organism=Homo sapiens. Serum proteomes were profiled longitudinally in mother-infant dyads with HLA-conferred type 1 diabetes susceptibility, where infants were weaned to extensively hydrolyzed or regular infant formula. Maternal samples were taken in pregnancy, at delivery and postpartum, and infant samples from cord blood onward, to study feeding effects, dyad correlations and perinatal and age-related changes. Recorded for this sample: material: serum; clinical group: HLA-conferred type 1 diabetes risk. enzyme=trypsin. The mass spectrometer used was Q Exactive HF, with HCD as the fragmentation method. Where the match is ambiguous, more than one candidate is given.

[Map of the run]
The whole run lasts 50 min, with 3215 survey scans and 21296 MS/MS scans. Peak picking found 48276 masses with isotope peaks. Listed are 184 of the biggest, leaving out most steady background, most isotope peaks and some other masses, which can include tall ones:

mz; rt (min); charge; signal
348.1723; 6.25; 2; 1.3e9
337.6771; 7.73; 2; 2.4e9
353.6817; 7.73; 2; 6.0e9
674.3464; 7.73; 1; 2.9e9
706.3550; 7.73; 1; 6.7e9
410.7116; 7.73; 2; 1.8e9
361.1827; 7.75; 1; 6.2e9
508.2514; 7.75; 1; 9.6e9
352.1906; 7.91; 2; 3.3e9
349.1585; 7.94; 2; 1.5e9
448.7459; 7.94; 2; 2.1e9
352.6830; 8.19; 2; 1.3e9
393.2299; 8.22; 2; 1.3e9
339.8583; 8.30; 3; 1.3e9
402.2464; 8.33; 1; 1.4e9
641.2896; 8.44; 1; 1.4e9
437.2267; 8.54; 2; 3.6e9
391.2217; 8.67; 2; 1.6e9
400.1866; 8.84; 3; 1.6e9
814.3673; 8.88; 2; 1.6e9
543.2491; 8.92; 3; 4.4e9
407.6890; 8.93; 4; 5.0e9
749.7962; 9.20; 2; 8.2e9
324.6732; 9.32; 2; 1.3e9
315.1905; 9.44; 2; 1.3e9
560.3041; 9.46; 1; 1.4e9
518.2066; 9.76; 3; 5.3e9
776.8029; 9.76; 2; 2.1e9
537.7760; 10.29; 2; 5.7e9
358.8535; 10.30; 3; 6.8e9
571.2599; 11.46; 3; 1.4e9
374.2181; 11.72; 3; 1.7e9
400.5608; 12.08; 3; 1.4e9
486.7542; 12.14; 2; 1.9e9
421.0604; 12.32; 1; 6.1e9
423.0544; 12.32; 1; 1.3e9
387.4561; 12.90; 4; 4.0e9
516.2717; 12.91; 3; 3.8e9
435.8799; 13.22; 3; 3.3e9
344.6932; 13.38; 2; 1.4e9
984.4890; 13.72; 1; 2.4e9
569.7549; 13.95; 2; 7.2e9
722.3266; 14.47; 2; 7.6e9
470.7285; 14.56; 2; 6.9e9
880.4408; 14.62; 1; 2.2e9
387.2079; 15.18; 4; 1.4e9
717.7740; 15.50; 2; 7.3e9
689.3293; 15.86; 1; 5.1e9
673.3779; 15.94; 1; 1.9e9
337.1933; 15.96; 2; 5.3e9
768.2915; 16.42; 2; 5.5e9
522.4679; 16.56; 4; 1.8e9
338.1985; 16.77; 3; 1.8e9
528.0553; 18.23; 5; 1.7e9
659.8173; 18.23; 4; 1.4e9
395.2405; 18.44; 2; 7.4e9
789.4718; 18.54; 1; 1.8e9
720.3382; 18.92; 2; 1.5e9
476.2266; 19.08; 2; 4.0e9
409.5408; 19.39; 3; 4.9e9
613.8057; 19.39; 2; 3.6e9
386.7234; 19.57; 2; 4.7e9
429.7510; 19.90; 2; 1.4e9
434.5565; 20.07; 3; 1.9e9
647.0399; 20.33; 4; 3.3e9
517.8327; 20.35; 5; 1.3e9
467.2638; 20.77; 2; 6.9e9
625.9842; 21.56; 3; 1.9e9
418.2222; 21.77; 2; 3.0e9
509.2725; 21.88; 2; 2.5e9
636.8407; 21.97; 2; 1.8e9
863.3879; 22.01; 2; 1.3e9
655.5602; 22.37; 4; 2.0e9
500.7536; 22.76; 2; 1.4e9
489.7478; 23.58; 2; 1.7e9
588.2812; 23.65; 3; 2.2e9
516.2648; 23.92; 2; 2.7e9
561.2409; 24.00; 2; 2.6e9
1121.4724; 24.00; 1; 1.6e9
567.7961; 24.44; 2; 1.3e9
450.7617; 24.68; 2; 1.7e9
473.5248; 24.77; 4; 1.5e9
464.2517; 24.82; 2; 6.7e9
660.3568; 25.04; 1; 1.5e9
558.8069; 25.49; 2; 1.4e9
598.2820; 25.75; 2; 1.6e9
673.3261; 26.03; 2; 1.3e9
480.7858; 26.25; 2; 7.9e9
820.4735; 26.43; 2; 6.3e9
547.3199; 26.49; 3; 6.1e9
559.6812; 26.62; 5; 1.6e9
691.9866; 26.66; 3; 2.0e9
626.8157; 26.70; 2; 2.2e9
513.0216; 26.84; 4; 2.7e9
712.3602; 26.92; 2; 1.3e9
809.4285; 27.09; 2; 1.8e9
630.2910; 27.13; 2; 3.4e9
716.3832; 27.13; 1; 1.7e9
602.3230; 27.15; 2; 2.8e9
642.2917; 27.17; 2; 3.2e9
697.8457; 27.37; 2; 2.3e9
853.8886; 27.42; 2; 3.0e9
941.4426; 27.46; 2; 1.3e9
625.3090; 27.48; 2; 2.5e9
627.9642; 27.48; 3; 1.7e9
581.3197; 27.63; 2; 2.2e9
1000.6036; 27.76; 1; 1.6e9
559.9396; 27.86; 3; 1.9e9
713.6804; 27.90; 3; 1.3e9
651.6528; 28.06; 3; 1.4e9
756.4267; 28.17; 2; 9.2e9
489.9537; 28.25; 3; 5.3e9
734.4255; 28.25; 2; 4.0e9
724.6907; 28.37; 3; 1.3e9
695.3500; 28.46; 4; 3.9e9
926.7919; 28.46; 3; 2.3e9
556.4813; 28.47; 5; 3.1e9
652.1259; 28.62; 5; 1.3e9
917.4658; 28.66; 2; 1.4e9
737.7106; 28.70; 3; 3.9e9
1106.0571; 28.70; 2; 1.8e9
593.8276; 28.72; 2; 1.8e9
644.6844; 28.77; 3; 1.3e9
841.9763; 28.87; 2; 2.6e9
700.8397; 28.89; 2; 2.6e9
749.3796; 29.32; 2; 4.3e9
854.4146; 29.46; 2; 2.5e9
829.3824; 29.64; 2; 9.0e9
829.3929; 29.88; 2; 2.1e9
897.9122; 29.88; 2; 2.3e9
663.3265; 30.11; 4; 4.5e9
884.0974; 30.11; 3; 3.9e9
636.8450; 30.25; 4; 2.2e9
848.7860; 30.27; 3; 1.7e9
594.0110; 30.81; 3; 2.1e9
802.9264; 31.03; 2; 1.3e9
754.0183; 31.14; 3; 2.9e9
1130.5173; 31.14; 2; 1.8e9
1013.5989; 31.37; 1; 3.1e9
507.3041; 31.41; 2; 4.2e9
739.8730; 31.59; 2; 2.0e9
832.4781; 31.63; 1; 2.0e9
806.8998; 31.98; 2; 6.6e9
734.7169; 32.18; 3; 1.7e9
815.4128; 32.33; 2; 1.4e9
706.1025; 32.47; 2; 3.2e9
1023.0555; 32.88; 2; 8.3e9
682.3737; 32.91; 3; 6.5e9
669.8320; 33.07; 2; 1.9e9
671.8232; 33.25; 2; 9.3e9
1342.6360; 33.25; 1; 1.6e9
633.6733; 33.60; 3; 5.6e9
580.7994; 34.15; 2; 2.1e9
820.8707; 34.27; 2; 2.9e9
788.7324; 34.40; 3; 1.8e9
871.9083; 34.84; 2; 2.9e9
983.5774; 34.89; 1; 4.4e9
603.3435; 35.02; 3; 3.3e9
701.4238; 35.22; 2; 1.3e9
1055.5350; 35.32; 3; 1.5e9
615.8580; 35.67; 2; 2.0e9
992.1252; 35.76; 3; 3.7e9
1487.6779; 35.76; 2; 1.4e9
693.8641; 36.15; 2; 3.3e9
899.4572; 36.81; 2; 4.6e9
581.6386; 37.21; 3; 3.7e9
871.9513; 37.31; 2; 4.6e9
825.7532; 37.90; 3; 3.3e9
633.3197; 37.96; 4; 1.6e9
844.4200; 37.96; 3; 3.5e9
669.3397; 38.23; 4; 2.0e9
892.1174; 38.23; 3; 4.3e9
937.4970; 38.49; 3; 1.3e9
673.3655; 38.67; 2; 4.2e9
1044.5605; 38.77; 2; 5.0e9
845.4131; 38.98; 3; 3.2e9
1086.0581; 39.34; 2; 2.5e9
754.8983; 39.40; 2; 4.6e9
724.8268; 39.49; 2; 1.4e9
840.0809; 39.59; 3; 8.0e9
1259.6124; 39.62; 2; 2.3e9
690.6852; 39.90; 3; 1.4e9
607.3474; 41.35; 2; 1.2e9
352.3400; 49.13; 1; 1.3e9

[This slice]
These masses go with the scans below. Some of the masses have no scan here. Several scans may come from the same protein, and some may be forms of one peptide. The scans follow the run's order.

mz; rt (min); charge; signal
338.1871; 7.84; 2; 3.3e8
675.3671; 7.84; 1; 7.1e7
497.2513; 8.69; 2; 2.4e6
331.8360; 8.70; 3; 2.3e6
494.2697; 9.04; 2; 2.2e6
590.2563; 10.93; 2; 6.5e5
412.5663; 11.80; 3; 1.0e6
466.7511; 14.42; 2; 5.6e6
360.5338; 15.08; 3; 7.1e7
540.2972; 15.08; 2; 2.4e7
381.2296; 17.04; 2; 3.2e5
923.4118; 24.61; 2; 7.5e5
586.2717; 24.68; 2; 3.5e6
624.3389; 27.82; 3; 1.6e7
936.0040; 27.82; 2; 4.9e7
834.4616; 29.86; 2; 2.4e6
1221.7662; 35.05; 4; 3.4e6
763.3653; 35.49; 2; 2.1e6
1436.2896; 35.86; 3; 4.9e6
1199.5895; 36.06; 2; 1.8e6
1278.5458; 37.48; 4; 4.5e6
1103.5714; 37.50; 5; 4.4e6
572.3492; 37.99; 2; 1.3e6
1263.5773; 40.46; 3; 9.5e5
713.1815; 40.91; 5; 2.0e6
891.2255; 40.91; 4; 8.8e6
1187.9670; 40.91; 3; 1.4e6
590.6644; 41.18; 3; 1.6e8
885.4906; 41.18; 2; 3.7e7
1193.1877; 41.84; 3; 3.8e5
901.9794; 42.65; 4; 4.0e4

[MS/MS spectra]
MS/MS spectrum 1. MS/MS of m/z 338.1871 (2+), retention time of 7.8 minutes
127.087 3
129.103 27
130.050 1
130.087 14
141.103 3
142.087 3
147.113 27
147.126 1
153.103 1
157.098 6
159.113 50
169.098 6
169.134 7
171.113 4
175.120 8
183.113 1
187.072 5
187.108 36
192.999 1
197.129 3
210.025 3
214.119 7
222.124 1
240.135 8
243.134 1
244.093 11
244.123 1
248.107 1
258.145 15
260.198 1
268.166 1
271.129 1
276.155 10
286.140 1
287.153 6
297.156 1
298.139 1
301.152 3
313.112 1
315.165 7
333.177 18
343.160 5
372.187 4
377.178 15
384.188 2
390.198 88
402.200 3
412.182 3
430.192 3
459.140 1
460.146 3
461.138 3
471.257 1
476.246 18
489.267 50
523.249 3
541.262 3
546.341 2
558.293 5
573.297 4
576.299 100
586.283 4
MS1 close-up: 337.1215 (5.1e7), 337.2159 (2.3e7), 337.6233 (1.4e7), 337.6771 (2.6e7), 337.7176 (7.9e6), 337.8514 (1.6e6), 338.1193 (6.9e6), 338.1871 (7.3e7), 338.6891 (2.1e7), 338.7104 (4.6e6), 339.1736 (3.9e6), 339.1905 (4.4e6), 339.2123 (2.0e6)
Annotated peaks: {"147.11": "y1 +K", "276.16": "y2 +E", "333.18": "y3 +G", "390.20": "y4 +G", "489.27": "y5 +V", "576.30": "y6 +S", "187.11": "b2 +VS", "129.10": "y1-H2O", "130.09": "y1-NH3", "258.15": "y2-H2O", "315.17": "y3-H2O", "372.19": "y4-H2O", "471.26": "y5-H2O", "558.29": "y6-H2O", "169.10": "b2-H2O", "268.17": "b3-H2O", "159.11": "a2", "157.10": "VG internal", "187.07": "GE internal", "214.12": "VGG internal", "244.09": "GGE internal", "301.15": "SVGG internal", "343.16": "VGGE internal"}
Best match: VSVGGEK
Confidence: confident
From: Complement factor B (CFB, P00751)

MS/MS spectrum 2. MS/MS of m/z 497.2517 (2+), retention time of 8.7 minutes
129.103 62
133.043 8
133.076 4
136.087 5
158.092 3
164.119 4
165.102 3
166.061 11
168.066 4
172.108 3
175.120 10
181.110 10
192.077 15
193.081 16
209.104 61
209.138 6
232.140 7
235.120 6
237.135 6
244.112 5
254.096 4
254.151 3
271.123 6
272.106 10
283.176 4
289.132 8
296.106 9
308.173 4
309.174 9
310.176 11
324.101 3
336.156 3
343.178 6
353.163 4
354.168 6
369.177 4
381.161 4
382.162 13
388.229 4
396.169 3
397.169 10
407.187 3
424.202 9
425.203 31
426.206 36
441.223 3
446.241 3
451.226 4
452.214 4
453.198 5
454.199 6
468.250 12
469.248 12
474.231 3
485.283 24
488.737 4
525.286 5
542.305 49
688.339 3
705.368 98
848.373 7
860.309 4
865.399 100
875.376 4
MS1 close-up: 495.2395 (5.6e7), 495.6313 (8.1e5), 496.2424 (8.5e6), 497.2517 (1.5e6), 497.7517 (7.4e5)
Annotated peaks: {"175.12": "y1 +R", "232.14": "y2 +G", "388.23": "y4 +GV", "485.28": "y5 +P", "542.31": "y6 +G", "705.37": "y7 +Y", "865.40": "y8 +C[Carbamidomethyl]", "289.13": "b2 +KC[Carbamidomethyl]", "158.09": "y1-NH3", "688.34": "y7-NH3", "848.37": "y8-NH3", "271.12": "b2-H2O", "272.11": "b2-NH3", "424.20": "a3", "488.74": "prec-NH3++", "254.15": "PGV internal", "296.11": "C[Carbamidomethyl]Y-CO internal", "324.10": "C[Carbamidomethyl]Y internal", "133.04": "Imm-C(cam)"}
Best match: KC[Carbamidomethyl]YGPGVGR
Confidence: confident
From: CD5 antigen-like (CD5L, O43866)

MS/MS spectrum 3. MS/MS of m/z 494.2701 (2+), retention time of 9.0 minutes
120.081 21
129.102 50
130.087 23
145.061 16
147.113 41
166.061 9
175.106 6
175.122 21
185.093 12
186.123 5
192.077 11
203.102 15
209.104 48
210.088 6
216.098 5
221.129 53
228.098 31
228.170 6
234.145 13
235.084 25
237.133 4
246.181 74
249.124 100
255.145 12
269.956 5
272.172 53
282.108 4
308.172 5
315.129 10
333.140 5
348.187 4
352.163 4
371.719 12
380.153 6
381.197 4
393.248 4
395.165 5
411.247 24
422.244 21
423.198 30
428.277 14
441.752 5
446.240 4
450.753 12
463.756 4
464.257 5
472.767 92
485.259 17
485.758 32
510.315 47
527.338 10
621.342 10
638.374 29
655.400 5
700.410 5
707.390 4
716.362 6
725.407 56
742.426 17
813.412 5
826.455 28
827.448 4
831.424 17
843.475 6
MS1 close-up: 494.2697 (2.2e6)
Annotated peaks: {"175.12": "y1 +R", "272.17": "y2 +P", "428.28": "y3 +R", "527.34": "y4 +V", "655.40": "y5 +Q", "742.43": "y6 +S", "371.72": "y6++", "843.48": "y7 +T", "422.24": "y7++", "145.06": "b1 +[Carbamyl]-T", "333.14": "b3 +TS", "716.36": "b6 +QVR", "813.41": "b7 +P", "255.15": "y2-NH3", "411.25": "y3-NH3", "510.32": "y4-NH3", "638.37": "y5-NH3", "725.41": "y6-NH3", "826.46": "y7-NH3", "228.10": "b2-H2O", "315.13": "b3-H2O", "485.26": "prec-H2O++", "485.76": "prec-NH3++"}
Best match: [Carbamyl]-TTSQVRPR
Confidence: probable
From: Platelet factor 4 (PF4, P02776) (or a close relative)

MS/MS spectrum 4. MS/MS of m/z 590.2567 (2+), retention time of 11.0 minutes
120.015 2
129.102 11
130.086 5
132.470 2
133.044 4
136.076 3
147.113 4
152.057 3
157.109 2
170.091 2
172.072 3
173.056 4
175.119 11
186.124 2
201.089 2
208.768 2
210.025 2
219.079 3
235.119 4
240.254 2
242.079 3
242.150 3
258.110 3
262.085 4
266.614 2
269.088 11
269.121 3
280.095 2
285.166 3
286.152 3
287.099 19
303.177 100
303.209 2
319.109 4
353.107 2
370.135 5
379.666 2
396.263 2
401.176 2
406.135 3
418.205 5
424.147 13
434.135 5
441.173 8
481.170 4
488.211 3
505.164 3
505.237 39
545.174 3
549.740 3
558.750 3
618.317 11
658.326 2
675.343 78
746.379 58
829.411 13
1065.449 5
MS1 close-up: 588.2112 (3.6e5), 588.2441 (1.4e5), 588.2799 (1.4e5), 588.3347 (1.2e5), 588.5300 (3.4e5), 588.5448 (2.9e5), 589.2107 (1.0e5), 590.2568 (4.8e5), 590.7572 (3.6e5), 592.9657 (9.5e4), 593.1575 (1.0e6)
Annotated peaks: {"175.12": "y1 +R", "303.18": "y2 +Q", "418.21": "y3 +D", "505.24": "y4 +S", "618.32": "y5 +I", "675.34": "y6 +G", "746.38": "y7 +A", "173.06": "b2 +N[Deamidated]G", "287.10": "b3 +N", "434.14": "b4 +M[Oxidation]", "157.11": "y1-H2O", "285.17": "y2-H2O", "286.15": "y2-NH3", "401.18": "y3-NH3", "488.21": "y4-NH3", "269.09": "b3-H2O", "370.14": "b4-CH4SO", "441.17": "b5-CH4SO", "172.07": "GN internal", "219.08": "M[Oxidation]A internal", "242.15": "AGI internal", "262.09": "NM[Oxidation] internal", "319.11": "GNM[Oxidation] internal"}
Best match: N[Deamidated]GNM[Oxidation]AGISDQR
Confidence: probable
Other contenders: NGN[Deamidated]M[Oxidation]AGISDQR (unlikely)
Localization is not certain.
From: Heparin cofactor 2 (SERPIND1, P05546)

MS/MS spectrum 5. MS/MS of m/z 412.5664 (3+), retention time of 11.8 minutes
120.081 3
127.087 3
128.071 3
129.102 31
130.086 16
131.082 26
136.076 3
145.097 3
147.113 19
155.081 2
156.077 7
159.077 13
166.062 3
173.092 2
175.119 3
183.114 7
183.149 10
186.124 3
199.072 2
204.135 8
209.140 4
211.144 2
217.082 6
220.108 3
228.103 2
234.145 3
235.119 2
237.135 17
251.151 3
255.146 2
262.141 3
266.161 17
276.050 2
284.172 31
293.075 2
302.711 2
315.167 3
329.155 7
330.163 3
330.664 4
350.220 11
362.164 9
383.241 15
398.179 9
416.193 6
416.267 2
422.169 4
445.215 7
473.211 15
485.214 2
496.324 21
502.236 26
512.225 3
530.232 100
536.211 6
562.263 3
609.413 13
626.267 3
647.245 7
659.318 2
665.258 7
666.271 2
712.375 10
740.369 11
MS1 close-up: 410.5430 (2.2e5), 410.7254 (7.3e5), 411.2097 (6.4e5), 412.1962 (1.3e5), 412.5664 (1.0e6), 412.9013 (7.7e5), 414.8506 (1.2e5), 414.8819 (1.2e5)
Annotated peaks: {"147.11": "y1 +K", "284.17": "y2 +H", "383.24": "y3 +V", "496.32": "y4 +I", "609.41": "y5 +L", "329.16": "b3 +RGD", "416.19": "b4 +S", "473.21": "b5 +G", "530.23": "b6 +G", "740.37": "b8 +PL", "129.10": "y1-H2O", "130.09": "y1-NH3", "266.16": "y2-H2O", "156.08": "b3-H2O++", "398.18": "b4-H2O", "228.10": "b5-H2O++", "512.23": "b6-H2O", "445.22": "a5", "502.24": "a6", "712.38": "a8", "127.09": "GP-CO internal", "155.08": "GP internal", "183.15": "PL-CO internal", "209.14": "VH-CO internal", "211.14": "PL internal", "237.14": "VH internal", "350.22": "IVH internal"}
Best match: RGDSGGPLIVHK
Confidence: confident
From: Complement factor B (CFB, P00751)

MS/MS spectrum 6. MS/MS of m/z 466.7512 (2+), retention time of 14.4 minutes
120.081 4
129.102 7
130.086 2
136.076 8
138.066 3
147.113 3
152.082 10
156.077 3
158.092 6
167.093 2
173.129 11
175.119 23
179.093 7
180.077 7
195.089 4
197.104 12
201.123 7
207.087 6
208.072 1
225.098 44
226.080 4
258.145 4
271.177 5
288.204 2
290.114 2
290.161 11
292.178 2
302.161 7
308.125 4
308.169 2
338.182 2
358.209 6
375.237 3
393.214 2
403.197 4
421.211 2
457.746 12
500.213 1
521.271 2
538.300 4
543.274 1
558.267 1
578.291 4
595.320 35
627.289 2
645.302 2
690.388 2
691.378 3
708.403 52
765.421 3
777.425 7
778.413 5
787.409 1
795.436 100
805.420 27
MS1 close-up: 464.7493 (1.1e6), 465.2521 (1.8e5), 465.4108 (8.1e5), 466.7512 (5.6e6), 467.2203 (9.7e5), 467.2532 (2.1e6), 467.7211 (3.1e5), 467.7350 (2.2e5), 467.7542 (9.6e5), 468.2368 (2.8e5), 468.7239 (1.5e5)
Annotated peaks: {"175.12": "y1 +R", "288.20": "y2 +I", "375.24": "y3 +S", "538.30": "y4 +Y", "595.32": "y5 +G", "708.40": "y6 +I", "795.44": "y7 +S", "225.10": "b2 +HS", "338.18": "b3 +I", "558.27": "b5 +GY", "645.30": "b6 +S", "158.09": "y1-NH3", "271.18": "y2-NH3", "358.21": "y3-NH3", "521.27": "y4-NH3", "578.29": "y5-NH3", "690.39": "y6-H2O", "691.38": "y6-NH3", "777.43": "y7-H2O", "778.41": "y7-NH3", "207.09": "b2-H2O", "627.29": "b6-H2O", "197.10": "a2", "457.75": "prec-H2O++", "173.13": "SI-CO internal", "201.12": "SI internal", "258.15": "SIG internal", "290.11": "GYS-H2O internal", "308.13": "GYS internal", "421.21": "SIGY internal", "136.08": "Imm-Y"}
Best match: HSIGYSIR
Confidence: confident
From: Cadherin-5 (CDH5, P33151)

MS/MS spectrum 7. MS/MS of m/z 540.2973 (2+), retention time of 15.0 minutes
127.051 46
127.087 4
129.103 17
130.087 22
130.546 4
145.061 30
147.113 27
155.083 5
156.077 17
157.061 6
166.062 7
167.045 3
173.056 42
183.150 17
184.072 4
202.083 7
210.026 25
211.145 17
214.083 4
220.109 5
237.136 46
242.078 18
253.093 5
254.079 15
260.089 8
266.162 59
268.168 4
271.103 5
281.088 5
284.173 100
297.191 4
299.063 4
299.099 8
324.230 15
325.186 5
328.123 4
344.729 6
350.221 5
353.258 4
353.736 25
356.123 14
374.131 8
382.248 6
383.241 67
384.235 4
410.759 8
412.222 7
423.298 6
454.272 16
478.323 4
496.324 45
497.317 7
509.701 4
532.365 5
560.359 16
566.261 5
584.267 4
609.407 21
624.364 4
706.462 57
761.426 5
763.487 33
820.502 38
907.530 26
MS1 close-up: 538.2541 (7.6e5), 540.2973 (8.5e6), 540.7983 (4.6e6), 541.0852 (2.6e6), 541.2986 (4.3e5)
Compared with scan 5, the neutral mass is about 156.10 Da lighter. Recurring here: that scan's y1, y2, y3, y4 and y5. Shifted by that mass: scan 5's b3 to 173.06 (b2 here), b4 to 260.09 (b3 here), b6 to 374.13 (b5 here), b8 to 584.27 (b7 here).
Annotated peaks: {"147.11": "y1 +K", "284.17": "y2 +H", "383.24": "y3 +V", "496.32": "y4 +I", "609.41": "y5 +L", "706.46": "y6 +P", "353.74": "y6++", "763.49": "y7 +G", "382.25": "y7++", "820.50": "y8 +G", "410.76": "y8++", "907.53": "y9 +S", "454.27": "y9++", "173.06": "b2 +GD", "260.09": "b3 +S", "374.13": "b5 +GG", "584.27": "b7 +PL", "129.10": "y1-H2O", "130.09": "y1-NH3", "266.16": "y2-H2O", "242.08": "b3-H2O", "299.10": "b4-H2O", "356.12": "b5-H2O", "566.26": "b7-H2O", "145.06": "a2", "127.09": "GP-CO internal", "155.08": "GP internal", "183.15": "PL-CO internal", "184.07": "SGG-H2O internal", "202.08": "SGG internal", "211.15": "PL internal", "237.14": "VH internal", "268.17": "GPL internal", "324.23": "PLI internal", "325.19": "GGPL internal", "350.22": "IVH internal", "423.30": "PLIV internal", "560.36": "PLIVH internal"}
Best match: GDSGGPLIVHK
Confidence: confident
From: Complement factor B (CFB, P00751)

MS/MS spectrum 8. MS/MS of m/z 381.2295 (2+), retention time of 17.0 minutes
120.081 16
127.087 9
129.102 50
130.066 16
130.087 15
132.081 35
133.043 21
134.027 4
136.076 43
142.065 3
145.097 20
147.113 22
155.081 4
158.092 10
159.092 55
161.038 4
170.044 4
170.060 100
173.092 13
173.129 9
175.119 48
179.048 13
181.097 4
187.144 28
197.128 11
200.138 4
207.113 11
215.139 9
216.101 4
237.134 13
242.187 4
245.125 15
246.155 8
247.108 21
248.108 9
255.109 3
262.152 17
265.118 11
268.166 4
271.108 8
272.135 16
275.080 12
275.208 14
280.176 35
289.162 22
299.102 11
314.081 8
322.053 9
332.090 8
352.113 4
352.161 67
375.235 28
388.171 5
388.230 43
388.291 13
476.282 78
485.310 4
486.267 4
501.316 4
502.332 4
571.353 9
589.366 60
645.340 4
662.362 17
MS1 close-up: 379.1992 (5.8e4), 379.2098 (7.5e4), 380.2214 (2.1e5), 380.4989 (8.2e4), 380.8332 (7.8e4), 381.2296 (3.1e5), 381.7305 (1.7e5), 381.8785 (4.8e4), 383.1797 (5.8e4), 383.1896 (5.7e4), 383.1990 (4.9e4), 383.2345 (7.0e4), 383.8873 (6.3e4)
Annotated peaks: {"175.12": "y1 +R", "262.15": "y2 +S", "375.24": "y3 +I", "476.28": "y4 +T", "589.37": "y5 +L", "173.09": "b2 +AT", "158.09": "y1-NH3", "245.13": "y2-NH3", "571.35": "y5-H2O", "155.08": "b2-H2O", "268.17": "b3-H2O", "145.10": "a2"}
Best match: ATLTISR
Confidence: confident
From: Immunoglobulin lambda variable 3-21 (IGLV3-21, P80748) (or a close relative)

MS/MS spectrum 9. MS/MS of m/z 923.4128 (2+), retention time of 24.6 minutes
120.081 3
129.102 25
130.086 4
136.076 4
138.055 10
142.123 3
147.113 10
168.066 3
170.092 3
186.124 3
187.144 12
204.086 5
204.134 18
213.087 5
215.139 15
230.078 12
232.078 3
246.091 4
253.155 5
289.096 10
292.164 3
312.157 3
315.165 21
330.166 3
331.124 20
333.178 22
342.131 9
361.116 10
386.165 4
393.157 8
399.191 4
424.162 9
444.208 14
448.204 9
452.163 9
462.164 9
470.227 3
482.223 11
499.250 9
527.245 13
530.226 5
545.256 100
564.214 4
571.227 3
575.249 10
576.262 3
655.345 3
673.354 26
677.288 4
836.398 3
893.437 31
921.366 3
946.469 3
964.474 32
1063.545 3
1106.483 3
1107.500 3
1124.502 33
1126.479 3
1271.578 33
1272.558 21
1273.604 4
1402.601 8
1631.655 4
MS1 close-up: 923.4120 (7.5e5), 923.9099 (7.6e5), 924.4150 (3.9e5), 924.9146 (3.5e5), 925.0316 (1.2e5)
Annotated peaks: {"147.11": "y1 +K", "204.13": "y2 +G", "333.18": "y3 +E", "448.20": "y4 +D", "545.26": "y5 +P", "673.35": "y6 +K", "893.44": "y8 +GY", "964.47": "y9 +A", "1124.50": "y10 +C[Carbamidomethyl]", "1271.58": "y11 +F", "1402.60": "y12 +M", "215.14": "b2 +IT", "330.17": "b3 +D", "444.21": "b4 +N", "575.25": "b5 +M", "129.10": "y1-H2O", "130.09": "y1-NH3", "186.12": "y2-H2O", "315.17": "y3-H2O", "527.25": "y5-H2O", "655.35": "y6-H2O", "946.47": "y9-H2O", "1106.48": "y10-H2O", "312.16": "b3-H2O", "187.14": "a2", "213.09": "PD internal", "230.08": "DN internal", "246.09": "NM internal", "289.10": "C[Carbamidomethyl]AG internal", "292.16": "YK internal", "331.12": "TDN internal", "342.13": "PDE internal", "361.12": "DNM internal", "393.16": "NMF internal", "452.16": "C[Carbamidomethyl]AGY internal", "462.16": "TDNM internal", "470.23": "KPDE internal", "120.08": "Imm-F", "136.08": "Imm-Y"}
Best match: ITDNMFC[Carbamidomethyl]AGYKPDEGK
Confidence: confident
From: Prothrombin (F2, P00734)

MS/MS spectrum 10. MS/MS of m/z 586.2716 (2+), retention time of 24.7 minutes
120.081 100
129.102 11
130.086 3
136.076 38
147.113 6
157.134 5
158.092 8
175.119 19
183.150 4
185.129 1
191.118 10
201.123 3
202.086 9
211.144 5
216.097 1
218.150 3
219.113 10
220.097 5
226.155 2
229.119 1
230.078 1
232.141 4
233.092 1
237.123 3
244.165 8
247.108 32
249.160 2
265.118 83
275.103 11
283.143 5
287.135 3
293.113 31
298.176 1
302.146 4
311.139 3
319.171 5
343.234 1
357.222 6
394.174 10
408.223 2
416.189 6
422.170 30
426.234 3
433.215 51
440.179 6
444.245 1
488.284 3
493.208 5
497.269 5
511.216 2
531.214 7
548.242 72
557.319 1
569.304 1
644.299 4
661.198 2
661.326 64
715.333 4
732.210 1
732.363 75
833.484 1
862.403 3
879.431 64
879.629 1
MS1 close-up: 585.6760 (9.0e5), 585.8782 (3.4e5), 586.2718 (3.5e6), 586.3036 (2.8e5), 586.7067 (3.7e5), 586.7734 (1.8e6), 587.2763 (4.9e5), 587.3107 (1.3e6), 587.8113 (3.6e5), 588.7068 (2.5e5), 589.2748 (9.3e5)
Annotated peaks: {"175.12": "y1 +R", "232.14": "y2 +G", "319.17": "y3 +S", "433.22": "y4 +N", "548.24": "y5 +D", "661.33": "y6 +I", "732.36": "y7 +A", "879.43": "y8 +F", "293.11": "b2 +EY", "440.18": "b3 +F", "511.22": "b4 +A", "158.09": "y1-NH3", "302.15": "y3-NH3", "416.19": "y4-NH3", "531.21": "y5-NH3", "644.30": "y6-NH3", "715.33": "y7-NH3", "862.40": "y8-NH3", "275.10": "b2-H2O", "422.17": "b3-H2O", "493.21": "b4-H2O", "265.12": "a2", "157.13": "AI-CO internal", "185.13": "AI internal", "191.12": "FA-CO internal", "201.12": "ID-CO internal", "219.11": "FA internal", "229.12": "ID internal", "230.08": "DN internal", "283.14": "YF-CO internal", "311.14": "YF internal", "120.08": "Imm-F", "136.08": "Imm-Y"}
Best match: EYFAIDNSGR
Confidence: confident
From: Cadherin-5 (CDH5, P33151)

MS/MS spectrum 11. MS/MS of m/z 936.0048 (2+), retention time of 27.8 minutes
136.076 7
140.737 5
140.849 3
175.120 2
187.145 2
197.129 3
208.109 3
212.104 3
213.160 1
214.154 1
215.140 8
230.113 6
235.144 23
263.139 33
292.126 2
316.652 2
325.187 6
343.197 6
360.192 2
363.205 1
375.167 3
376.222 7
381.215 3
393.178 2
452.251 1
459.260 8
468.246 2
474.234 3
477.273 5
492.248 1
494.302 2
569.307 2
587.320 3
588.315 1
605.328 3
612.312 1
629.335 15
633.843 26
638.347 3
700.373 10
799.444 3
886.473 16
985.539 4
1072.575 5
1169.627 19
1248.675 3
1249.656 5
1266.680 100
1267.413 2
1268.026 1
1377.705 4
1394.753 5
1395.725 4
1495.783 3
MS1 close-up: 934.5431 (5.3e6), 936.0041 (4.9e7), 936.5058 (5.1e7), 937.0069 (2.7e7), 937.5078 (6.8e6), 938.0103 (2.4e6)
Annotated peaks: {"175.12": "y1 +R", "629.34": "y6", "700.37": "y7 +A", "1169.63": "y12", "1266.68": "y13 +P", "633.84": "y13++", "1394.75": "y14 +Q", "1495.78": "y15 +T", "263.14": "b2 +YV", "376.22": "b3 +L", "477.27": "b4 +T", "605.33": "b5 +Q", "799.44": "b7 +PP", "886.47": "b8 +S", "985.54": "b9 +V", "1072.58": "b10 +S", "612.31": "y6-NH3", "1248.68": "y13-H2O", "1249.66": "y13-NH3", "1377.71": "y14-NH3", "459.26": "b4-H2O", "587.32": "b5-H2O", "235.14": "a2", "187.15": "LT-CO internal", "197.13": "LT-H2O internal", "212.10": "TQ-H2O internal", "213.16": "VL internal", "215.14": "LT internal", "230.11": "TQ internal", "325.19": "VAPG internal", "343.20": "LTQ internal", "381.22": "PPSV internal", "468.25": "PPSVS internal", "136.08": "Imm-Y"}
Best match: YVLTQPPSVSVAPGQTAR
Confidence: confident
From: Immunoglobulin lambda variable 3-21 (IGLV3-21, P80748)

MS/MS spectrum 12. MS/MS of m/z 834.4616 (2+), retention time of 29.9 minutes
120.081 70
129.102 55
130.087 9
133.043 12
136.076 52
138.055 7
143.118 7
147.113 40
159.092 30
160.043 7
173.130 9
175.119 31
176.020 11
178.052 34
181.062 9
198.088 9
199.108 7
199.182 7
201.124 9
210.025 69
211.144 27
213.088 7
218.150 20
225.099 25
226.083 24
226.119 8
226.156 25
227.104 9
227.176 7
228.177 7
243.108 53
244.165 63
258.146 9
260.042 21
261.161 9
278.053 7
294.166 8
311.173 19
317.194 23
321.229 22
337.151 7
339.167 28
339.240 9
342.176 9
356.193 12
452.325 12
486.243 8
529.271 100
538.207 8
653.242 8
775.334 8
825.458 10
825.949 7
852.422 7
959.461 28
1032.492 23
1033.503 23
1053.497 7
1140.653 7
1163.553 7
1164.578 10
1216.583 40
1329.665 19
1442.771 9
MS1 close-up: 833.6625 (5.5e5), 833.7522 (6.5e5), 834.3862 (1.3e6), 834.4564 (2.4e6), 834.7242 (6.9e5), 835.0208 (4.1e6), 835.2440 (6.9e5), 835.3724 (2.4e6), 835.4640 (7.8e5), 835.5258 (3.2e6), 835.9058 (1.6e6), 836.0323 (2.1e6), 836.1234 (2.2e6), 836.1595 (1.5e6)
Annotated peaks: {"175.12": "y1 +R", "317.19": "y3 +AA", "529.27": "y5 +PD", "775.33": "y7 +MD", "959.46": "y9 +LA", "1216.58": "y12 +GTV", "1442.77": "y14 +LI", "226.16": "b2 +KP", "339.24": "b3 +L", "452.33": "b4 +I", "321.23": "b3-H2O", "825.46": "prec-H2O++", "825.95": "prec-NH3++", "258.15": "GTV internal"}
Best match: KPLIGTVLAMDPDAAR
Confidence: confident
From: Cadherin-5 (CDH5, P33151)

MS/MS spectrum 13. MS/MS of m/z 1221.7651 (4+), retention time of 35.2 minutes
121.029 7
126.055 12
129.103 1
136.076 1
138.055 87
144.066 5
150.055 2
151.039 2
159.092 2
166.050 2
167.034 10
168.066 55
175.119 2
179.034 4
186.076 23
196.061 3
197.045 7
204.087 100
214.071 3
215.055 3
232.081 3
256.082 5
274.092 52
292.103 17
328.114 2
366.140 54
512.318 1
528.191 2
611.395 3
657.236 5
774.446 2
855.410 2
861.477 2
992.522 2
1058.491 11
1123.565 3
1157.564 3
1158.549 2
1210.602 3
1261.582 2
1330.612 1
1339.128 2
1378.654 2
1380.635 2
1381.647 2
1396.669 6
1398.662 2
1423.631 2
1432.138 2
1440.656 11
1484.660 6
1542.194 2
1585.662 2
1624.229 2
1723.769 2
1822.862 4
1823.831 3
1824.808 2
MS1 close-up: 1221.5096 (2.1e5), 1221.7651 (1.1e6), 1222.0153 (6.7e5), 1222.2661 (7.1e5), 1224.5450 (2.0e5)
Annotated peaks: {"175.12": "y1 +R", "855.41": "y7", "512.32": "b5", "611.40": "b6 +V", "774.45": "b7 +Y", "861.48": "b8 +S", "992.52": "b9 +M", "1123.57": "b10 +M", "1210.60": "b11 +S", "1396.67": "b12 +W", "1723.77": "b15 +PDD", "1822.86": "b16 +V", "1378.65": "b12-H2O", "138.06": "oxonium HexNAc fragment", "144.07": "oxonium HexNAc fragment", "168.07": "oxonium HexNAc-2H2O", "186.08": "oxonium HexNAc-H2O", "204.09": "oxonium HexNAc", "274.09": "oxonium NeuAc-H2O", "292.10": "oxonium NeuAc", "366.14": "oxonium HexHexNAc", "528.19": "oxonium Hex2HexNAc", "657.24": "oxonium HexHexNAcNeuAc", "1339.13": "Y0++", "1440.66": "Y1++", "1542.19": "Y2++", "328.11": "PDD internal", "136.08": "Imm-Y", "159.09": "Imm-W"}
Best match: KALQAVYSMMSWPDDVPPEGWN[Glycan:HexNAc4Hex5NeuAc2]R with an M+2 precursor
Confidence: probable
From: Complement factor B (CFB, P00751)

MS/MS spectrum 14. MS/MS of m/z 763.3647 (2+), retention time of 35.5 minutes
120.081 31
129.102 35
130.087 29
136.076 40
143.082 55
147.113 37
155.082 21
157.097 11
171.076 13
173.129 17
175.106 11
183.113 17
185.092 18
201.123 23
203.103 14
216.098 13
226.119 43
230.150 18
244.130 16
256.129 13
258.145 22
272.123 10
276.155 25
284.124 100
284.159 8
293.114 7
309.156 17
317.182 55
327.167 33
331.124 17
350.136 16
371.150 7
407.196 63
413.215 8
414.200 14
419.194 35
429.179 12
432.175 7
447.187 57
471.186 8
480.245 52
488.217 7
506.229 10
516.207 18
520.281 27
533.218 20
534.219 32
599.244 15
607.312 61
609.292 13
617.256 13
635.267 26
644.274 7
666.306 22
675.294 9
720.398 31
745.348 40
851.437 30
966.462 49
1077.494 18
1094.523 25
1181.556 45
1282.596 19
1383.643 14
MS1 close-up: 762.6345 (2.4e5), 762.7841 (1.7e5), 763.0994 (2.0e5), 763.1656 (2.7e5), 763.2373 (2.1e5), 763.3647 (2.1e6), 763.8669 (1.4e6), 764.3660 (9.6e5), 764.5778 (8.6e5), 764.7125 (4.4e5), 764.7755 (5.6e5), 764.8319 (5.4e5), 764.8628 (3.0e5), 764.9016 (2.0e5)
Annotated peaks: {"147.11": "y1 +K", "276.16": "y2 +E", "407.20": "y3 +M", "520.28": "y4 +I", "607.31": "y5 +S", "720.40": "y6 +L", "851.44": "y7 +M", "966.46": "y8 +D", "1094.52": "y9 +Q", "1181.56": "y10 +S", "1282.60": "y11 +T", "1383.64": "y12 +T", "143.08": "b1 +[Carbamyl]-V", "244.13": "b2 +T", "675.29": "b6", "129.10": "y1-H2O", "130.09": "y1-NH3", "258.15": "y2-H2O", "1077.49": "y9-NH3", "226.12": "b2-H2O", "327.17": "b3-H2O", "414.20": "b4-H2O", "317.18": "a3", "173.13": "LS-CO internal", "183.11": "LS-H2O internal", "185.09": "TT-H2O internal", "201.12": "LS internal", "203.10": "TT internal", "216.10": "SQ internal", "331.12": "SQD internal", "432.18": "TSQD internal", "488.22": "QDML internal"}
Best match: [Carbamyl]-VTTSQDMLSIMEK
Confidence: probable
From: Plasma protease C1 inhibitor (SERPING1, P05155)

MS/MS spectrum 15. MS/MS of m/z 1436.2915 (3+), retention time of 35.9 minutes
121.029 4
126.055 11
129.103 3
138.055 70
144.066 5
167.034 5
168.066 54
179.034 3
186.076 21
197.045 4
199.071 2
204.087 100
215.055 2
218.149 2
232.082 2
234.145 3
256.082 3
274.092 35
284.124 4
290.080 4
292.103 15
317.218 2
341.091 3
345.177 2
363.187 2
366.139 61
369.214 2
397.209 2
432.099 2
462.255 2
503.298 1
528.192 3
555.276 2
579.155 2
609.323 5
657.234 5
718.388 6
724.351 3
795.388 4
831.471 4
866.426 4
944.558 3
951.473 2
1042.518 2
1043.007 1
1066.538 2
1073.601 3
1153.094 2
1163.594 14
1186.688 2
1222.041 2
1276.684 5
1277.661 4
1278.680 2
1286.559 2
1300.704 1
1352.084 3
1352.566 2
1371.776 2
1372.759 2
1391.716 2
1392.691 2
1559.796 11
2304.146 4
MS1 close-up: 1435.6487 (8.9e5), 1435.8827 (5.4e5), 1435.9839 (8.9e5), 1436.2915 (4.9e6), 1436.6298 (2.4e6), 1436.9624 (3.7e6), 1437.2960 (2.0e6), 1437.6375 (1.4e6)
Annotated peaks: none
Best match: no reliable match

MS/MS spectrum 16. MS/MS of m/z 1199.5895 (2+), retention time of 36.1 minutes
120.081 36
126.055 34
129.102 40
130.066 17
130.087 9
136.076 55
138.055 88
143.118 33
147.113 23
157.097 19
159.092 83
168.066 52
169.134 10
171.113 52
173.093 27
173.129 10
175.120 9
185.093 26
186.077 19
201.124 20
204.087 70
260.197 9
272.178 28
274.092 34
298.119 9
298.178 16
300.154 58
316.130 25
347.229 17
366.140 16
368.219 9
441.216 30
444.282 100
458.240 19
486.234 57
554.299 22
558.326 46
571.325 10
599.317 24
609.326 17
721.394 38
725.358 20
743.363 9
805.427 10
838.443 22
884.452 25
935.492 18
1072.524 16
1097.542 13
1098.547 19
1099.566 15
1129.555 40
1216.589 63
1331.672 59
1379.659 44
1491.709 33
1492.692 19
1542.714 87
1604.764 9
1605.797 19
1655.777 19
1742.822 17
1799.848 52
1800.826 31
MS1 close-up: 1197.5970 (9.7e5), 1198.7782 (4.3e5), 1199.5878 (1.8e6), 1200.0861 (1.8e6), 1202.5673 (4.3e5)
Annotated peaks: {"147.11": "y1 +K", "260.20": "y2 +L", "347.23": "y3 +S", "444.28": "y4 +P", "558.33": "y5 +N", "721.39": "y6 +Y", "884.45": "y7 +Y", "1072.52": "y9 +ST", "1129.56": "y10 +G", "1216.59": "y11 +S", "1379.66": "y12 +Y", "1542.71": "y13 +Y", "1655.78": "y14 +I", "1742.82": "y15 +S", "1799.85": "y16 +G", "171.11": "b2 +GL", "300.15": "b3 +E", "486.23": "b4 +W", "599.32": "b5 +I", "743.36": "b7 +GS", "129.10": "y1-H2O", "130.09": "y1-NH3", "725.36": "b7-H2O", "838.44": "b8-H2O", "143.12": "a2", "458.24": "a4", "571.33": "a5", "157.10": "PS-CO internal", "173.13": "SI-CO internal", "185.09": "PS internal", "201.12": "SI internal", "298.12": "EW-H2O internal", "298.18": "PSL internal", "316.13": "EW internal", "136.08": "Imm-Y", "159.09": "Imm-W"}
Best match: GLEWIGSIYYSGSTYYNPSLK
Confidence: confident
From: Immunoglobulin heavy variable 4-39 (IGHV4-39, P01824)

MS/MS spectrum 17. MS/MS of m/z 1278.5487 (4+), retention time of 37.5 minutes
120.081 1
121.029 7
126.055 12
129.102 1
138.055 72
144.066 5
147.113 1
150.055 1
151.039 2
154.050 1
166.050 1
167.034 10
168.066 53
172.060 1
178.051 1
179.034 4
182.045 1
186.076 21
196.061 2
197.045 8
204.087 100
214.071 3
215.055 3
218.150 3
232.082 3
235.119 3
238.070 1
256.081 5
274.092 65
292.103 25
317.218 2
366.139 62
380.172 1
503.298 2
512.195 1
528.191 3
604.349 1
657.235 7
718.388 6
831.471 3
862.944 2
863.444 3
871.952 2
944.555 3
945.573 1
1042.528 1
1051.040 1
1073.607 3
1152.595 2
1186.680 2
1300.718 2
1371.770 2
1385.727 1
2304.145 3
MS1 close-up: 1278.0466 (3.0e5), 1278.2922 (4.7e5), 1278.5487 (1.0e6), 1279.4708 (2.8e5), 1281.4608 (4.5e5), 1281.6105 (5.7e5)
Annotated peaks: {"147.11": "y1 +K", "218.15": "y2 +A", "317.22": "y3 +V", "503.30": "y4 +W", "604.35": "y5 +T", "718.39": "y6 +N", "831.47": "y7 +I", "944.56": "y8 +L", "1073.61": "y9 +E", "1186.68": "y10 +L", "1300.72": "y11 +N", "1371.77": "y12 +A", "129.10": "y1-H2O", "138.06": "oxonium HexNAc fragment", "144.07": "oxonium HexNAc fragment", "168.07": "oxonium HexNAc-2H2O", "186.08": "oxonium HexNAc-H2O", "204.09": "oxonium HexNAc", "366.14": "oxonium HexHexNAc", "512.20": "oxonium HexHexNAcFuc", "528.19": "oxonium Hex2HexNAc", "1051.04": "Y0++", "1152.60": "Y1++"}
Best match: VLSNNSDANLELINTWVAK carrying about 3010 Da of N-glycan of unsettled composition
Confidence: probable
From: Plasma protease C1 inhibitor (SERPING1, P05155)

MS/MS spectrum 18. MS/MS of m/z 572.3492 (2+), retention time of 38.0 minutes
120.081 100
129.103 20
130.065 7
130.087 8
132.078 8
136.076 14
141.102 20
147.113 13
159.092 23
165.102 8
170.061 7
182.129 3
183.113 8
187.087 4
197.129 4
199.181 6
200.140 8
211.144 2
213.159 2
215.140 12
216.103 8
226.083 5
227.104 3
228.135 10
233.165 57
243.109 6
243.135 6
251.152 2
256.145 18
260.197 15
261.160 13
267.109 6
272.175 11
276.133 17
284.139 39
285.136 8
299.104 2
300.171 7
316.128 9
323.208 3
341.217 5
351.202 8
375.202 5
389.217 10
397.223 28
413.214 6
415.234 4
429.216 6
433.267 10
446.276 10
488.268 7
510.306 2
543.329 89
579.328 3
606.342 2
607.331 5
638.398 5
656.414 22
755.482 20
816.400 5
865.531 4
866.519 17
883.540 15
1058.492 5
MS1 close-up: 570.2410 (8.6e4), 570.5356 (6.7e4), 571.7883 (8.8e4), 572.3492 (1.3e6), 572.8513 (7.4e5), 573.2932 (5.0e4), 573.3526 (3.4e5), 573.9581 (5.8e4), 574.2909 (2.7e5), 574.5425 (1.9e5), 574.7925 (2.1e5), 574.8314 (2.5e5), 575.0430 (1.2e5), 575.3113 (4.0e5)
Annotated peaks: {"147.11": "y1 +K", "260.20": "y2 +L", "446.28": "y3 +W", "543.33": "y4 +P", "656.41": "y5 +L", "755.48": "y6 +V", "883.54": "y7 +Q", "261.16": "b2 +LF", "389.22": "b3 +Q", "129.10": "y1-H2O", "130.09": "y1-NH3", "866.52": "y7-NH3", "233.17": "a2", "200.14": "QV-CO internal", "211.14": "LP internal", "213.16": "VL internal", "228.14": "QV internal", "256.15": "PW-CO internal", "272.18": "WL-CO internal", "276.13": "FQ internal", "284.14": "PW internal", "300.17": "WL internal", "341.22": "QVL internal", "375.20": "FQV internal", "397.22": "LPW internal", "510.31": "LPWL internal", "120.08": "Imm-F", "159.09": "Imm-W"}
Best match: LFQVLPWLK
Confidence: confident
From: Complement factor B (CFB, P00751)

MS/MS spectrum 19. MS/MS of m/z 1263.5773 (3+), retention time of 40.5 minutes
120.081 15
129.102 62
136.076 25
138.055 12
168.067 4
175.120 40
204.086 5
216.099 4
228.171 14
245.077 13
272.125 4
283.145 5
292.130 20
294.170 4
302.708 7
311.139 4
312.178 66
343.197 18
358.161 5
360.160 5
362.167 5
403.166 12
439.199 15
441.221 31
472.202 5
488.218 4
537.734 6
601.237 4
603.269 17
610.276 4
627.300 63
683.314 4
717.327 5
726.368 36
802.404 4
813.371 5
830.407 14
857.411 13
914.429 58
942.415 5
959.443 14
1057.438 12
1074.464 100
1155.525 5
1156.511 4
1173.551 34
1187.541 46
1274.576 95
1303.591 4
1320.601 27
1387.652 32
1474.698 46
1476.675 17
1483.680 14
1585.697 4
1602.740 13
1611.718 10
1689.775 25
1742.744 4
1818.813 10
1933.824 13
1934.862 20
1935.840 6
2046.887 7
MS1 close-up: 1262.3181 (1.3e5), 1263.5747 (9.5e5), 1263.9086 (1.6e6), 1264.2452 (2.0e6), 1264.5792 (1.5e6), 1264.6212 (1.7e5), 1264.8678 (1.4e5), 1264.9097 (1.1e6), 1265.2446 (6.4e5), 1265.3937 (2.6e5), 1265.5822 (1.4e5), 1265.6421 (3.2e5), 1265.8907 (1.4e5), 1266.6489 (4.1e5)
Annotated peaks: {"175.12": "y1 +R", "312.18": "y2 +H", "441.22": "y3 +E", "627.30": "y4 +W", "726.37": "y5 +V", "857.41": "y6 +M", "914.43": "y7 +G", "1187.54": "y9 +LC[Carbamidomethyl]", "1274.58": "y10 +S", "1387.65": "y11 +L", "1474.70": "y12 +S", "1602.74": "y13 +Q", "1689.78": "y14 +S", "1818.81": "y15 +E", "1933.82": "y16 +D", "228.17": "b2 +VK", "343.20": "b3 +D", "603.27": "b5 +ME", "717.33": "b6 +N", "830.41": "b7 +L", "959.44": "b8 +E", "1074.46": "b9 +D", "537.73": "b9++", "1173.55": "b10 +V", "1320.60": "b11 +F", "1483.68": "b12 +Y", "1611.72": "b13 +Q", "1742.74": "b14 +M", "610.28": "y4-NH3", "1585.70": "y13-NH3", "813.37": "b7-NH3", "942.42": "b8-NH3", "1057.44": "b9-NH3", "1155.53": "b10-H2O", "1156.51": "b10-NH3", "1303.59": "b11-NH3", "216.10": "SQ internal", "245.08": "ED internal", "283.15": "FY-CO internal", "292.13": "YQ internal", "311.14": "FY internal", "358.16": "LED internal", "360.16": "MID internal", "439.20": "FYQ internal", "472.20": "NLED internal", "488.22": "MENL internal", "120.08": "Imm-F", "136.08": "Imm-Y"}
Best match: VKDMENLEDVFYQMIDESQSLSLC[Carbamidomethyl]GMVWEHR
Confidence: probable
Other contenders: KVDMENLEDVFYQMIDESQSLSLC[Carbamidomethyl]GMVWEHR (unlikely)
Two adjacent residues could be the other way round.
From: Complement factor B (CFB, P00751)

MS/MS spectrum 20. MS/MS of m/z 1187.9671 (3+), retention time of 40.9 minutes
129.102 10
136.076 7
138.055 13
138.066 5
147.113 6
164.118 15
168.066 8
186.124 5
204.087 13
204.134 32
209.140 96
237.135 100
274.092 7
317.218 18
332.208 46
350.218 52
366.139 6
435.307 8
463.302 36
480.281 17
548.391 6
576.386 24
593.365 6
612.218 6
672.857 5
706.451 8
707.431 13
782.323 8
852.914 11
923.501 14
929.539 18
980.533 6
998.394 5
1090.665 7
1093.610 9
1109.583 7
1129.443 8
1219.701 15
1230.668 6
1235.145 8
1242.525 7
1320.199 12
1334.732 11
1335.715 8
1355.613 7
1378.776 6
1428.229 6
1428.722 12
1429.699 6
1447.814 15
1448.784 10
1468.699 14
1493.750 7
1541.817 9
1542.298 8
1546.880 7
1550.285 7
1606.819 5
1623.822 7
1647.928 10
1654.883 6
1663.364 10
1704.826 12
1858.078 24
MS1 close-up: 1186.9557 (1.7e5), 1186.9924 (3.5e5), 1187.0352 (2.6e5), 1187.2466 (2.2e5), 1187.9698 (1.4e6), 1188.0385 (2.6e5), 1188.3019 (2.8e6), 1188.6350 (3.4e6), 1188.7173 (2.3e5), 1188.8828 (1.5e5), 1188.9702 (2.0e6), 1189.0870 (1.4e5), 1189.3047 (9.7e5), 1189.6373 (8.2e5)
Annotated peaks: {"147.11": "y1 +K", "204.13": "y2 +G", "317.22": "y3 +I", "480.28": "y4 +Y", "593.37": "y5 +L", "706.45": "y6 +L", "1090.67": "y9 +IRD", "1219.70": "y10 +E", "1334.73": "y11 +D", "1447.81": "y12 +I", "1546.88": "y13 +V", "1647.93": "y14 +T", "1858.08": "y16 +PI", "929.54": "y16++", "1109.58": "y20++", "1235.15": "y22++ +HN", "1320.20": "y24++ +GL", "1428.23": "y26++ +TD", "1493.75": "y27++ +M", "1550.29": "y28++ +L", "1606.82": "y29++ +I", "1663.36": "y30++ +I", "237.14": "b2 +HV", "350.22": "b3 +I", "463.30": "b4 +I", "576.39": "b5 +L", "707.43": "b6 +M", "923.50": "b8 +TD", "980.53": "b9 +G", "1093.61": "b10 +L", "1230.67": "b11 +H", "672.86": "b12++ +N", "1704.83": "b16", "852.91": "b16++", "1428.72": "b26++", "1541.82": "b28++ +LL", "129.10": "y1-H2O", "186.12": "y2-H2O", "1654.88": "y30-NH3++", "332.21": "b3-H2O", "209.14": "a2", "435.31": "a4", "548.39": "a5", "136.08": "Imm-Y"}
Best match: HVIILMTDGLHNMGGDPITVIDEIRDLLYIGK
Confidence: confident
From: Complement factor B (CFB, P00751)

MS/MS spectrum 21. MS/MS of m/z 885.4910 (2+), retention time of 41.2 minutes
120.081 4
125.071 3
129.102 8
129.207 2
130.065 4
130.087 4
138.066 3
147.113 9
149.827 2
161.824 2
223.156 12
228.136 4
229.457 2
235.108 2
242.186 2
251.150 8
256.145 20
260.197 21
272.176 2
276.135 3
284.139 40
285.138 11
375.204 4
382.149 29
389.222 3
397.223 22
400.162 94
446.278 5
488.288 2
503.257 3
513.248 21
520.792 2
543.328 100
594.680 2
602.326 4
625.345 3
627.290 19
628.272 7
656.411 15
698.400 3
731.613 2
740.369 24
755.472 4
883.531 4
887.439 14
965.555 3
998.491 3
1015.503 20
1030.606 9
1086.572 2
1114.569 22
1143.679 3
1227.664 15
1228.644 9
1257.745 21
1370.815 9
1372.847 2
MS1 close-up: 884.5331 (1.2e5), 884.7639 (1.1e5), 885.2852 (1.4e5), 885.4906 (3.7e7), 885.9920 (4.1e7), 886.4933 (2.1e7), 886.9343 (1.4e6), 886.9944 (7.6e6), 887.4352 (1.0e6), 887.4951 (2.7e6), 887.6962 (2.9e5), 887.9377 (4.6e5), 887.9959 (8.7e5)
Compared with scan 18, this peptide measures about 626.28 Da heavier. Shared peaks include scan 18's y1, y2, y3, y4, y5, y6 and y7. Moved by the same mass: scan 18's b2 to 887.44 (b7 here), b3 to 1015.50 (b8 here).
Annotated peaks: {"147.11": "y1 +K", "260.20": "y2 +L", "446.28": "y3 +W", "543.33": "y4 +P", "656.41": "y5 +L", "755.47": "y6 +V", "883.53": "y7 +Q", "1030.61": "y8 +F", "1143.68": "y9 +L", "1257.75": "y10 +N", "1370.82": "y11 +I", "400.16": "b3 +DFH", "513.25": "b4 +I", "627.29": "b5 +N", "740.37": "b6 +L", "887.44": "b7 +F", "1015.50": "b8 +Q", "1114.57": "b9 +V", "1227.66": "b10 +L", "129.10": "y1-H2O", "130.09": "y1-NH3", "242.19": "y2-H2O", "382.15": "b3-H2O", "998.49": "b8-NH3", "235.11": "a2", "1086.57": "a9", "223.16": "HI-CO internal", "228.14": "IN internal", "251.15": "HI internal", "256.15": "PW-CO internal", "276.14": "FQ internal", "284.14": "PW internal", "375.20": "NLF internal", "397.22": "LPW internal", "488.29": "INLF internal", "120.08": "Imm-F"}
Best match: DFHINLFQVLPWLK
Confidence: confident
From: Complement factor B (CFB, P00751)

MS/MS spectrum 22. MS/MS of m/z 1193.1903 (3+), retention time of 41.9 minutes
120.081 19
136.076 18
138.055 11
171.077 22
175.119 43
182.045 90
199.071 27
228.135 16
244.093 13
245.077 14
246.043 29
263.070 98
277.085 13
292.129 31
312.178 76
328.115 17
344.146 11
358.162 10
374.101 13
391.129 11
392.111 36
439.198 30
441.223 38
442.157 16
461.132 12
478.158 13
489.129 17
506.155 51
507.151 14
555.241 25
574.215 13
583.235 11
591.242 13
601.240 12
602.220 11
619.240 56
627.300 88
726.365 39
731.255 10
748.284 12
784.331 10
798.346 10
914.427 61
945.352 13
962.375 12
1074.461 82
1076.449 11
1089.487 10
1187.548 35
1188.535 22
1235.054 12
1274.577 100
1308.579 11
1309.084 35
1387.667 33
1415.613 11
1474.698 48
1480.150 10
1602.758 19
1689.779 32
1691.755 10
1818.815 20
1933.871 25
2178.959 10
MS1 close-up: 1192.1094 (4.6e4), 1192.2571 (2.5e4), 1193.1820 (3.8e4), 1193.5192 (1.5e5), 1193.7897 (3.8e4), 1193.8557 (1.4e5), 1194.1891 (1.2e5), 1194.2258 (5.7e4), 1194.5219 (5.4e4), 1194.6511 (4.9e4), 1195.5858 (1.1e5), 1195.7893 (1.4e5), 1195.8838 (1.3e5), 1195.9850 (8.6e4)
Against scan 19, this peptide measures about 211.16 Da lighter. Shared peaks include that scan's y7, y9, y10, y11, y12, y13, y14 and y15. Shifted by that mass: that scan's b5 to 392.11 (b3 here), b6 to 506.16 (b4 here), b7 to 619.24 (b5 here), b8 to 748.28 (b6 here), b10 to 962.38 (b8 here).
Annotated peaks: {"175.12": "y1 +R", "312.18": "y2 +H", "441.22": "y3 +E", "627.30": "y4 +W", "726.37": "y5 +V", "914.43": "y7 +GM", "1074.46": "y8 +C[Carbamidomethyl]", "1187.55": "y9 +L", "1274.58": "y10 +S", "1387.67": "y11 +L", "1474.70": "y12 +S", "1602.76": "y13 +Q", "1689.78": "y14 +S", "1818.82": "y15 +E", "1933.87": "y16 +D", "1089.49": "y18++ +MI", "1235.05": "y20++ +YQ", "1308.58": "y21++ +F", "1415.61": "y23++ +DV", "1480.15": "y24++ +E", "263.07": "b2 +DM[Oxidation]", "392.11": "b3 +E", "506.16": "b4 +N", "619.24": "b5 +L", "748.28": "b6 +E", "962.38": "b8 +DV", "199.07": "b2-CH4SO", "328.12": "b3-CH4SO", "374.10": "b3-H2O", "442.16": "b4-CH4SO", "489.13": "b4-NH3", "555.24": "b5-CH4SO", "601.24": "b5-H2O", "602.22": "b5-NH3", "731.26": "b6-NH3", "945.35": "b8-NH3", "478.16": "a4", "591.24": "a5", "228.14": "NL internal", "244.09": "EN internal", "245.08": "ED internal", "277.09": "M[Oxidation]E internal", "292.13": "YQ internal", "344.15": "EDV internal", "358.16": "LED internal", "391.13": "M[Oxidation]EN internal", "439.20": "FYQ internal", "120.08": "Imm-F", "136.08": "Imm-Y"}
Best match: DM[Oxidation]ENLEDVFYQMIDESQSLSLC[Carbamidomethyl]GMVWEHR
Confidence: probable
From: Complement factor B (CFB, P00751)

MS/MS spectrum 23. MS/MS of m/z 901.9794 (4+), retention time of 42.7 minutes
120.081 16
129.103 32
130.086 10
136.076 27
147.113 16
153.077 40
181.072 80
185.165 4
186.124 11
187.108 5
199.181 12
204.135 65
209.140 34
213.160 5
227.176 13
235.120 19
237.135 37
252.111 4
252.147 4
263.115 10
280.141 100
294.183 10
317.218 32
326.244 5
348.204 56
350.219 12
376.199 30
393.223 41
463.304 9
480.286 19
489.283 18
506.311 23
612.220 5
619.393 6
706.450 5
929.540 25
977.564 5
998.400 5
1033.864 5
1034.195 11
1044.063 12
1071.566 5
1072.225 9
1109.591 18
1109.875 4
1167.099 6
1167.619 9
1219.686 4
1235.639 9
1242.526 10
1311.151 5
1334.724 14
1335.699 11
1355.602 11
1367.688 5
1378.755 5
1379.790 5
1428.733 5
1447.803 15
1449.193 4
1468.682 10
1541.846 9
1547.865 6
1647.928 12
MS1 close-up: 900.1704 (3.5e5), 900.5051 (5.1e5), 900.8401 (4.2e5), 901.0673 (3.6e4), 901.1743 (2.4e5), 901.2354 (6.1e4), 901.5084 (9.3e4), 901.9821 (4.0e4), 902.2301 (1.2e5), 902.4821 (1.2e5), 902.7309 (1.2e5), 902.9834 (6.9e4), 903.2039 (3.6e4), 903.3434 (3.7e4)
Against scan 20, this peptide measures about 43.01 Da heavier. Shared peaks include scan 20's y4, y6, y10, y11, y12, y14, y16++ and y20++. Moved by the same mass: that scan's b2 to 280.14, b3 to 393.22, b4 to 506.31, b5 to 619.39.
Annotated peaks: {"147.11": "y1 +K", "204.14": "y2 +G", "317.22": "y3 +I", "480.29": "y4 +Y", "706.45": "y6 +LL", "977.56": "y8 +RD", "489.28": "y8++", "1219.69": "y10 +EI", "1334.72": "y11 +D", "1447.80": "y12 +I", "1647.93": "y14 +TV", "929.54": "y16++ +PI", "1044.06": "y19++ +GGD", "1109.59": "y20++ +M", "1033.86": "y28+++", "1071.57": "y29+++ +I", "181.07": "b1 +[Carbamyl]-H", "280.14": "b2 +V", "393.22": "b3 +I", "506.31": "b4 +I", "619.39": "b5 +L", "129.10": "y1-H2O", "130.09": "y1-NH3", "186.12": "y2-H2O", "187.11": "y2-NH3", "153.08": "a1", "252.15": "a2", "185.17": "VI-CO internal", "199.18": "II-CO internal", "213.16": "VI internal", "227.18": "II internal", "252.11": "HN internal", "326.24": "VII internal", "136.08": "Imm-Y", "1034.20": "y28+++ M+1"}
Best match: [Carbamyl]-HVIILMTDGLHNMGGDPITVIDEIRDLLYIGK
Confidence: probable
From: Complement factor B (CFB, P00751)

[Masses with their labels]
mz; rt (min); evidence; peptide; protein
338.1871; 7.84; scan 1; VSVGGEK; CFB
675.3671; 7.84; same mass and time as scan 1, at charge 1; VSVGGEK; CFB
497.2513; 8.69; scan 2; KC[Carbamidomethyl]YGPGVGR; CD5L
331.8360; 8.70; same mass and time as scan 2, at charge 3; KC[Carbamidomethyl]YGPGVGR; CD5L
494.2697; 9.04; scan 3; [Carbamyl]-TTSQVRPR; PF4 (or a close relative)
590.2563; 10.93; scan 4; N[Deamidated]GNM[Oxidation]AGISDQR (site uncertain); SERPIND1
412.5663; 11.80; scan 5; RGDSGGPLIVHK; CFB
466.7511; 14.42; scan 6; HSIGYSIR; CDH5
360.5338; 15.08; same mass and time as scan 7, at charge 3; GDSGGPLIVHK; CFB
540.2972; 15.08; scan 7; GDSGGPLIVHK; CFB
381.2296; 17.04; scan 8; ATLTISR; IGLV3-21 (or a close relative)
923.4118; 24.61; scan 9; ITDNMFC[Carbamidomethyl]AGYKPDEGK; F2
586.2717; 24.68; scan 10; EYFAIDNSGR; CDH5
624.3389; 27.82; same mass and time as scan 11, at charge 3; YVLTQPPSVSVAPGQTAR; IGLV3-21
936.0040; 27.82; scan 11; YVLTQPPSVSVAPGQTAR; IGLV3-21
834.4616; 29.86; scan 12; KPLIGTVLAMDPDAAR; CDH5
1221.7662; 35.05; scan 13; KALQAVYSMMSWPDDVPPEGWN[Glycan:HexNAc4Hex5NeuAc2]R with an M+2 precursor; CFB
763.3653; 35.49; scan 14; [Carbamyl]-VTTSQDMLSIMEK; SERPING1
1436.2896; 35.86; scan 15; no label; -
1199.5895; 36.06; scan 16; GLEWIGSIYYSGSTYYNPSLK; IGHV4-39
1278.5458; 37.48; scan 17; VLSNNSDANLELINTWVAK with an N-glycan of about 3010 Da, composition not settled; SERPING1
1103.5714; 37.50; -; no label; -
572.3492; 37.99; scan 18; LFQVLPWLK; CFB
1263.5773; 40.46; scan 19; VKDMENLEDVFYQMIDESQSLSLC[Carbamidomethyl]GMVWEHR; CFB
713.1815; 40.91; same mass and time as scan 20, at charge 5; HVIILMTDGLHNMGGDPITVIDEIRDLLYIGK; CFB
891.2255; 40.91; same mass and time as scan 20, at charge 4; HVIILMTDGLHNMGGDPITVIDEIRDLLYIGK; CFB
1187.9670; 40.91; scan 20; HVIILMTDGLHNMGGDPITVIDEIRDLLYIGK; CFB
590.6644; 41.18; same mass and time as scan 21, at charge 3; DFHINLFQVLPWLK; CFB
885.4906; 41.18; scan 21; DFHINLFQVLPWLK; CFB
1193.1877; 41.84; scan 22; DM[Oxidation]ENLEDVFYQMIDESQSLSLC[Carbamidomethyl]GMVWEHR; CFB
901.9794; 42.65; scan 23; [Carbamyl]-HVIILMTDGLHNMGGDPITVIDEIRDLLYIGK; CFB

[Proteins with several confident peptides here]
- Scans 1, 5, 7, 13, 18, 19, 20, 21, 22 and 23: 9 peptides of Complement factor B (CFB, P00751). These scans cover residues 357-379, 382-413, 455-485, 539-545, 696-707 and 740-753 of its 764 residues.
- Scans 6, 10 and 12: 3 peptides of Cadherin-5 (CDH5, P33151). These scans cover residues 198-207 and 387-410 of its 784 residues.
- Scans 8 and 11: 2 peptides of Immunoglobulin lambda variable 3-21 (IGLV3-21, P80748). These scans cover residues 21-38 and 89-95 of its 117 residues. 1 of the peptides could also come from a close relative.
- Scans 14 and 17: 2 peptides of Plasma protease C1 inhibitor (SERPING1, P05155). These scans cover residues 250-268 and 403-415 of its 500 residues.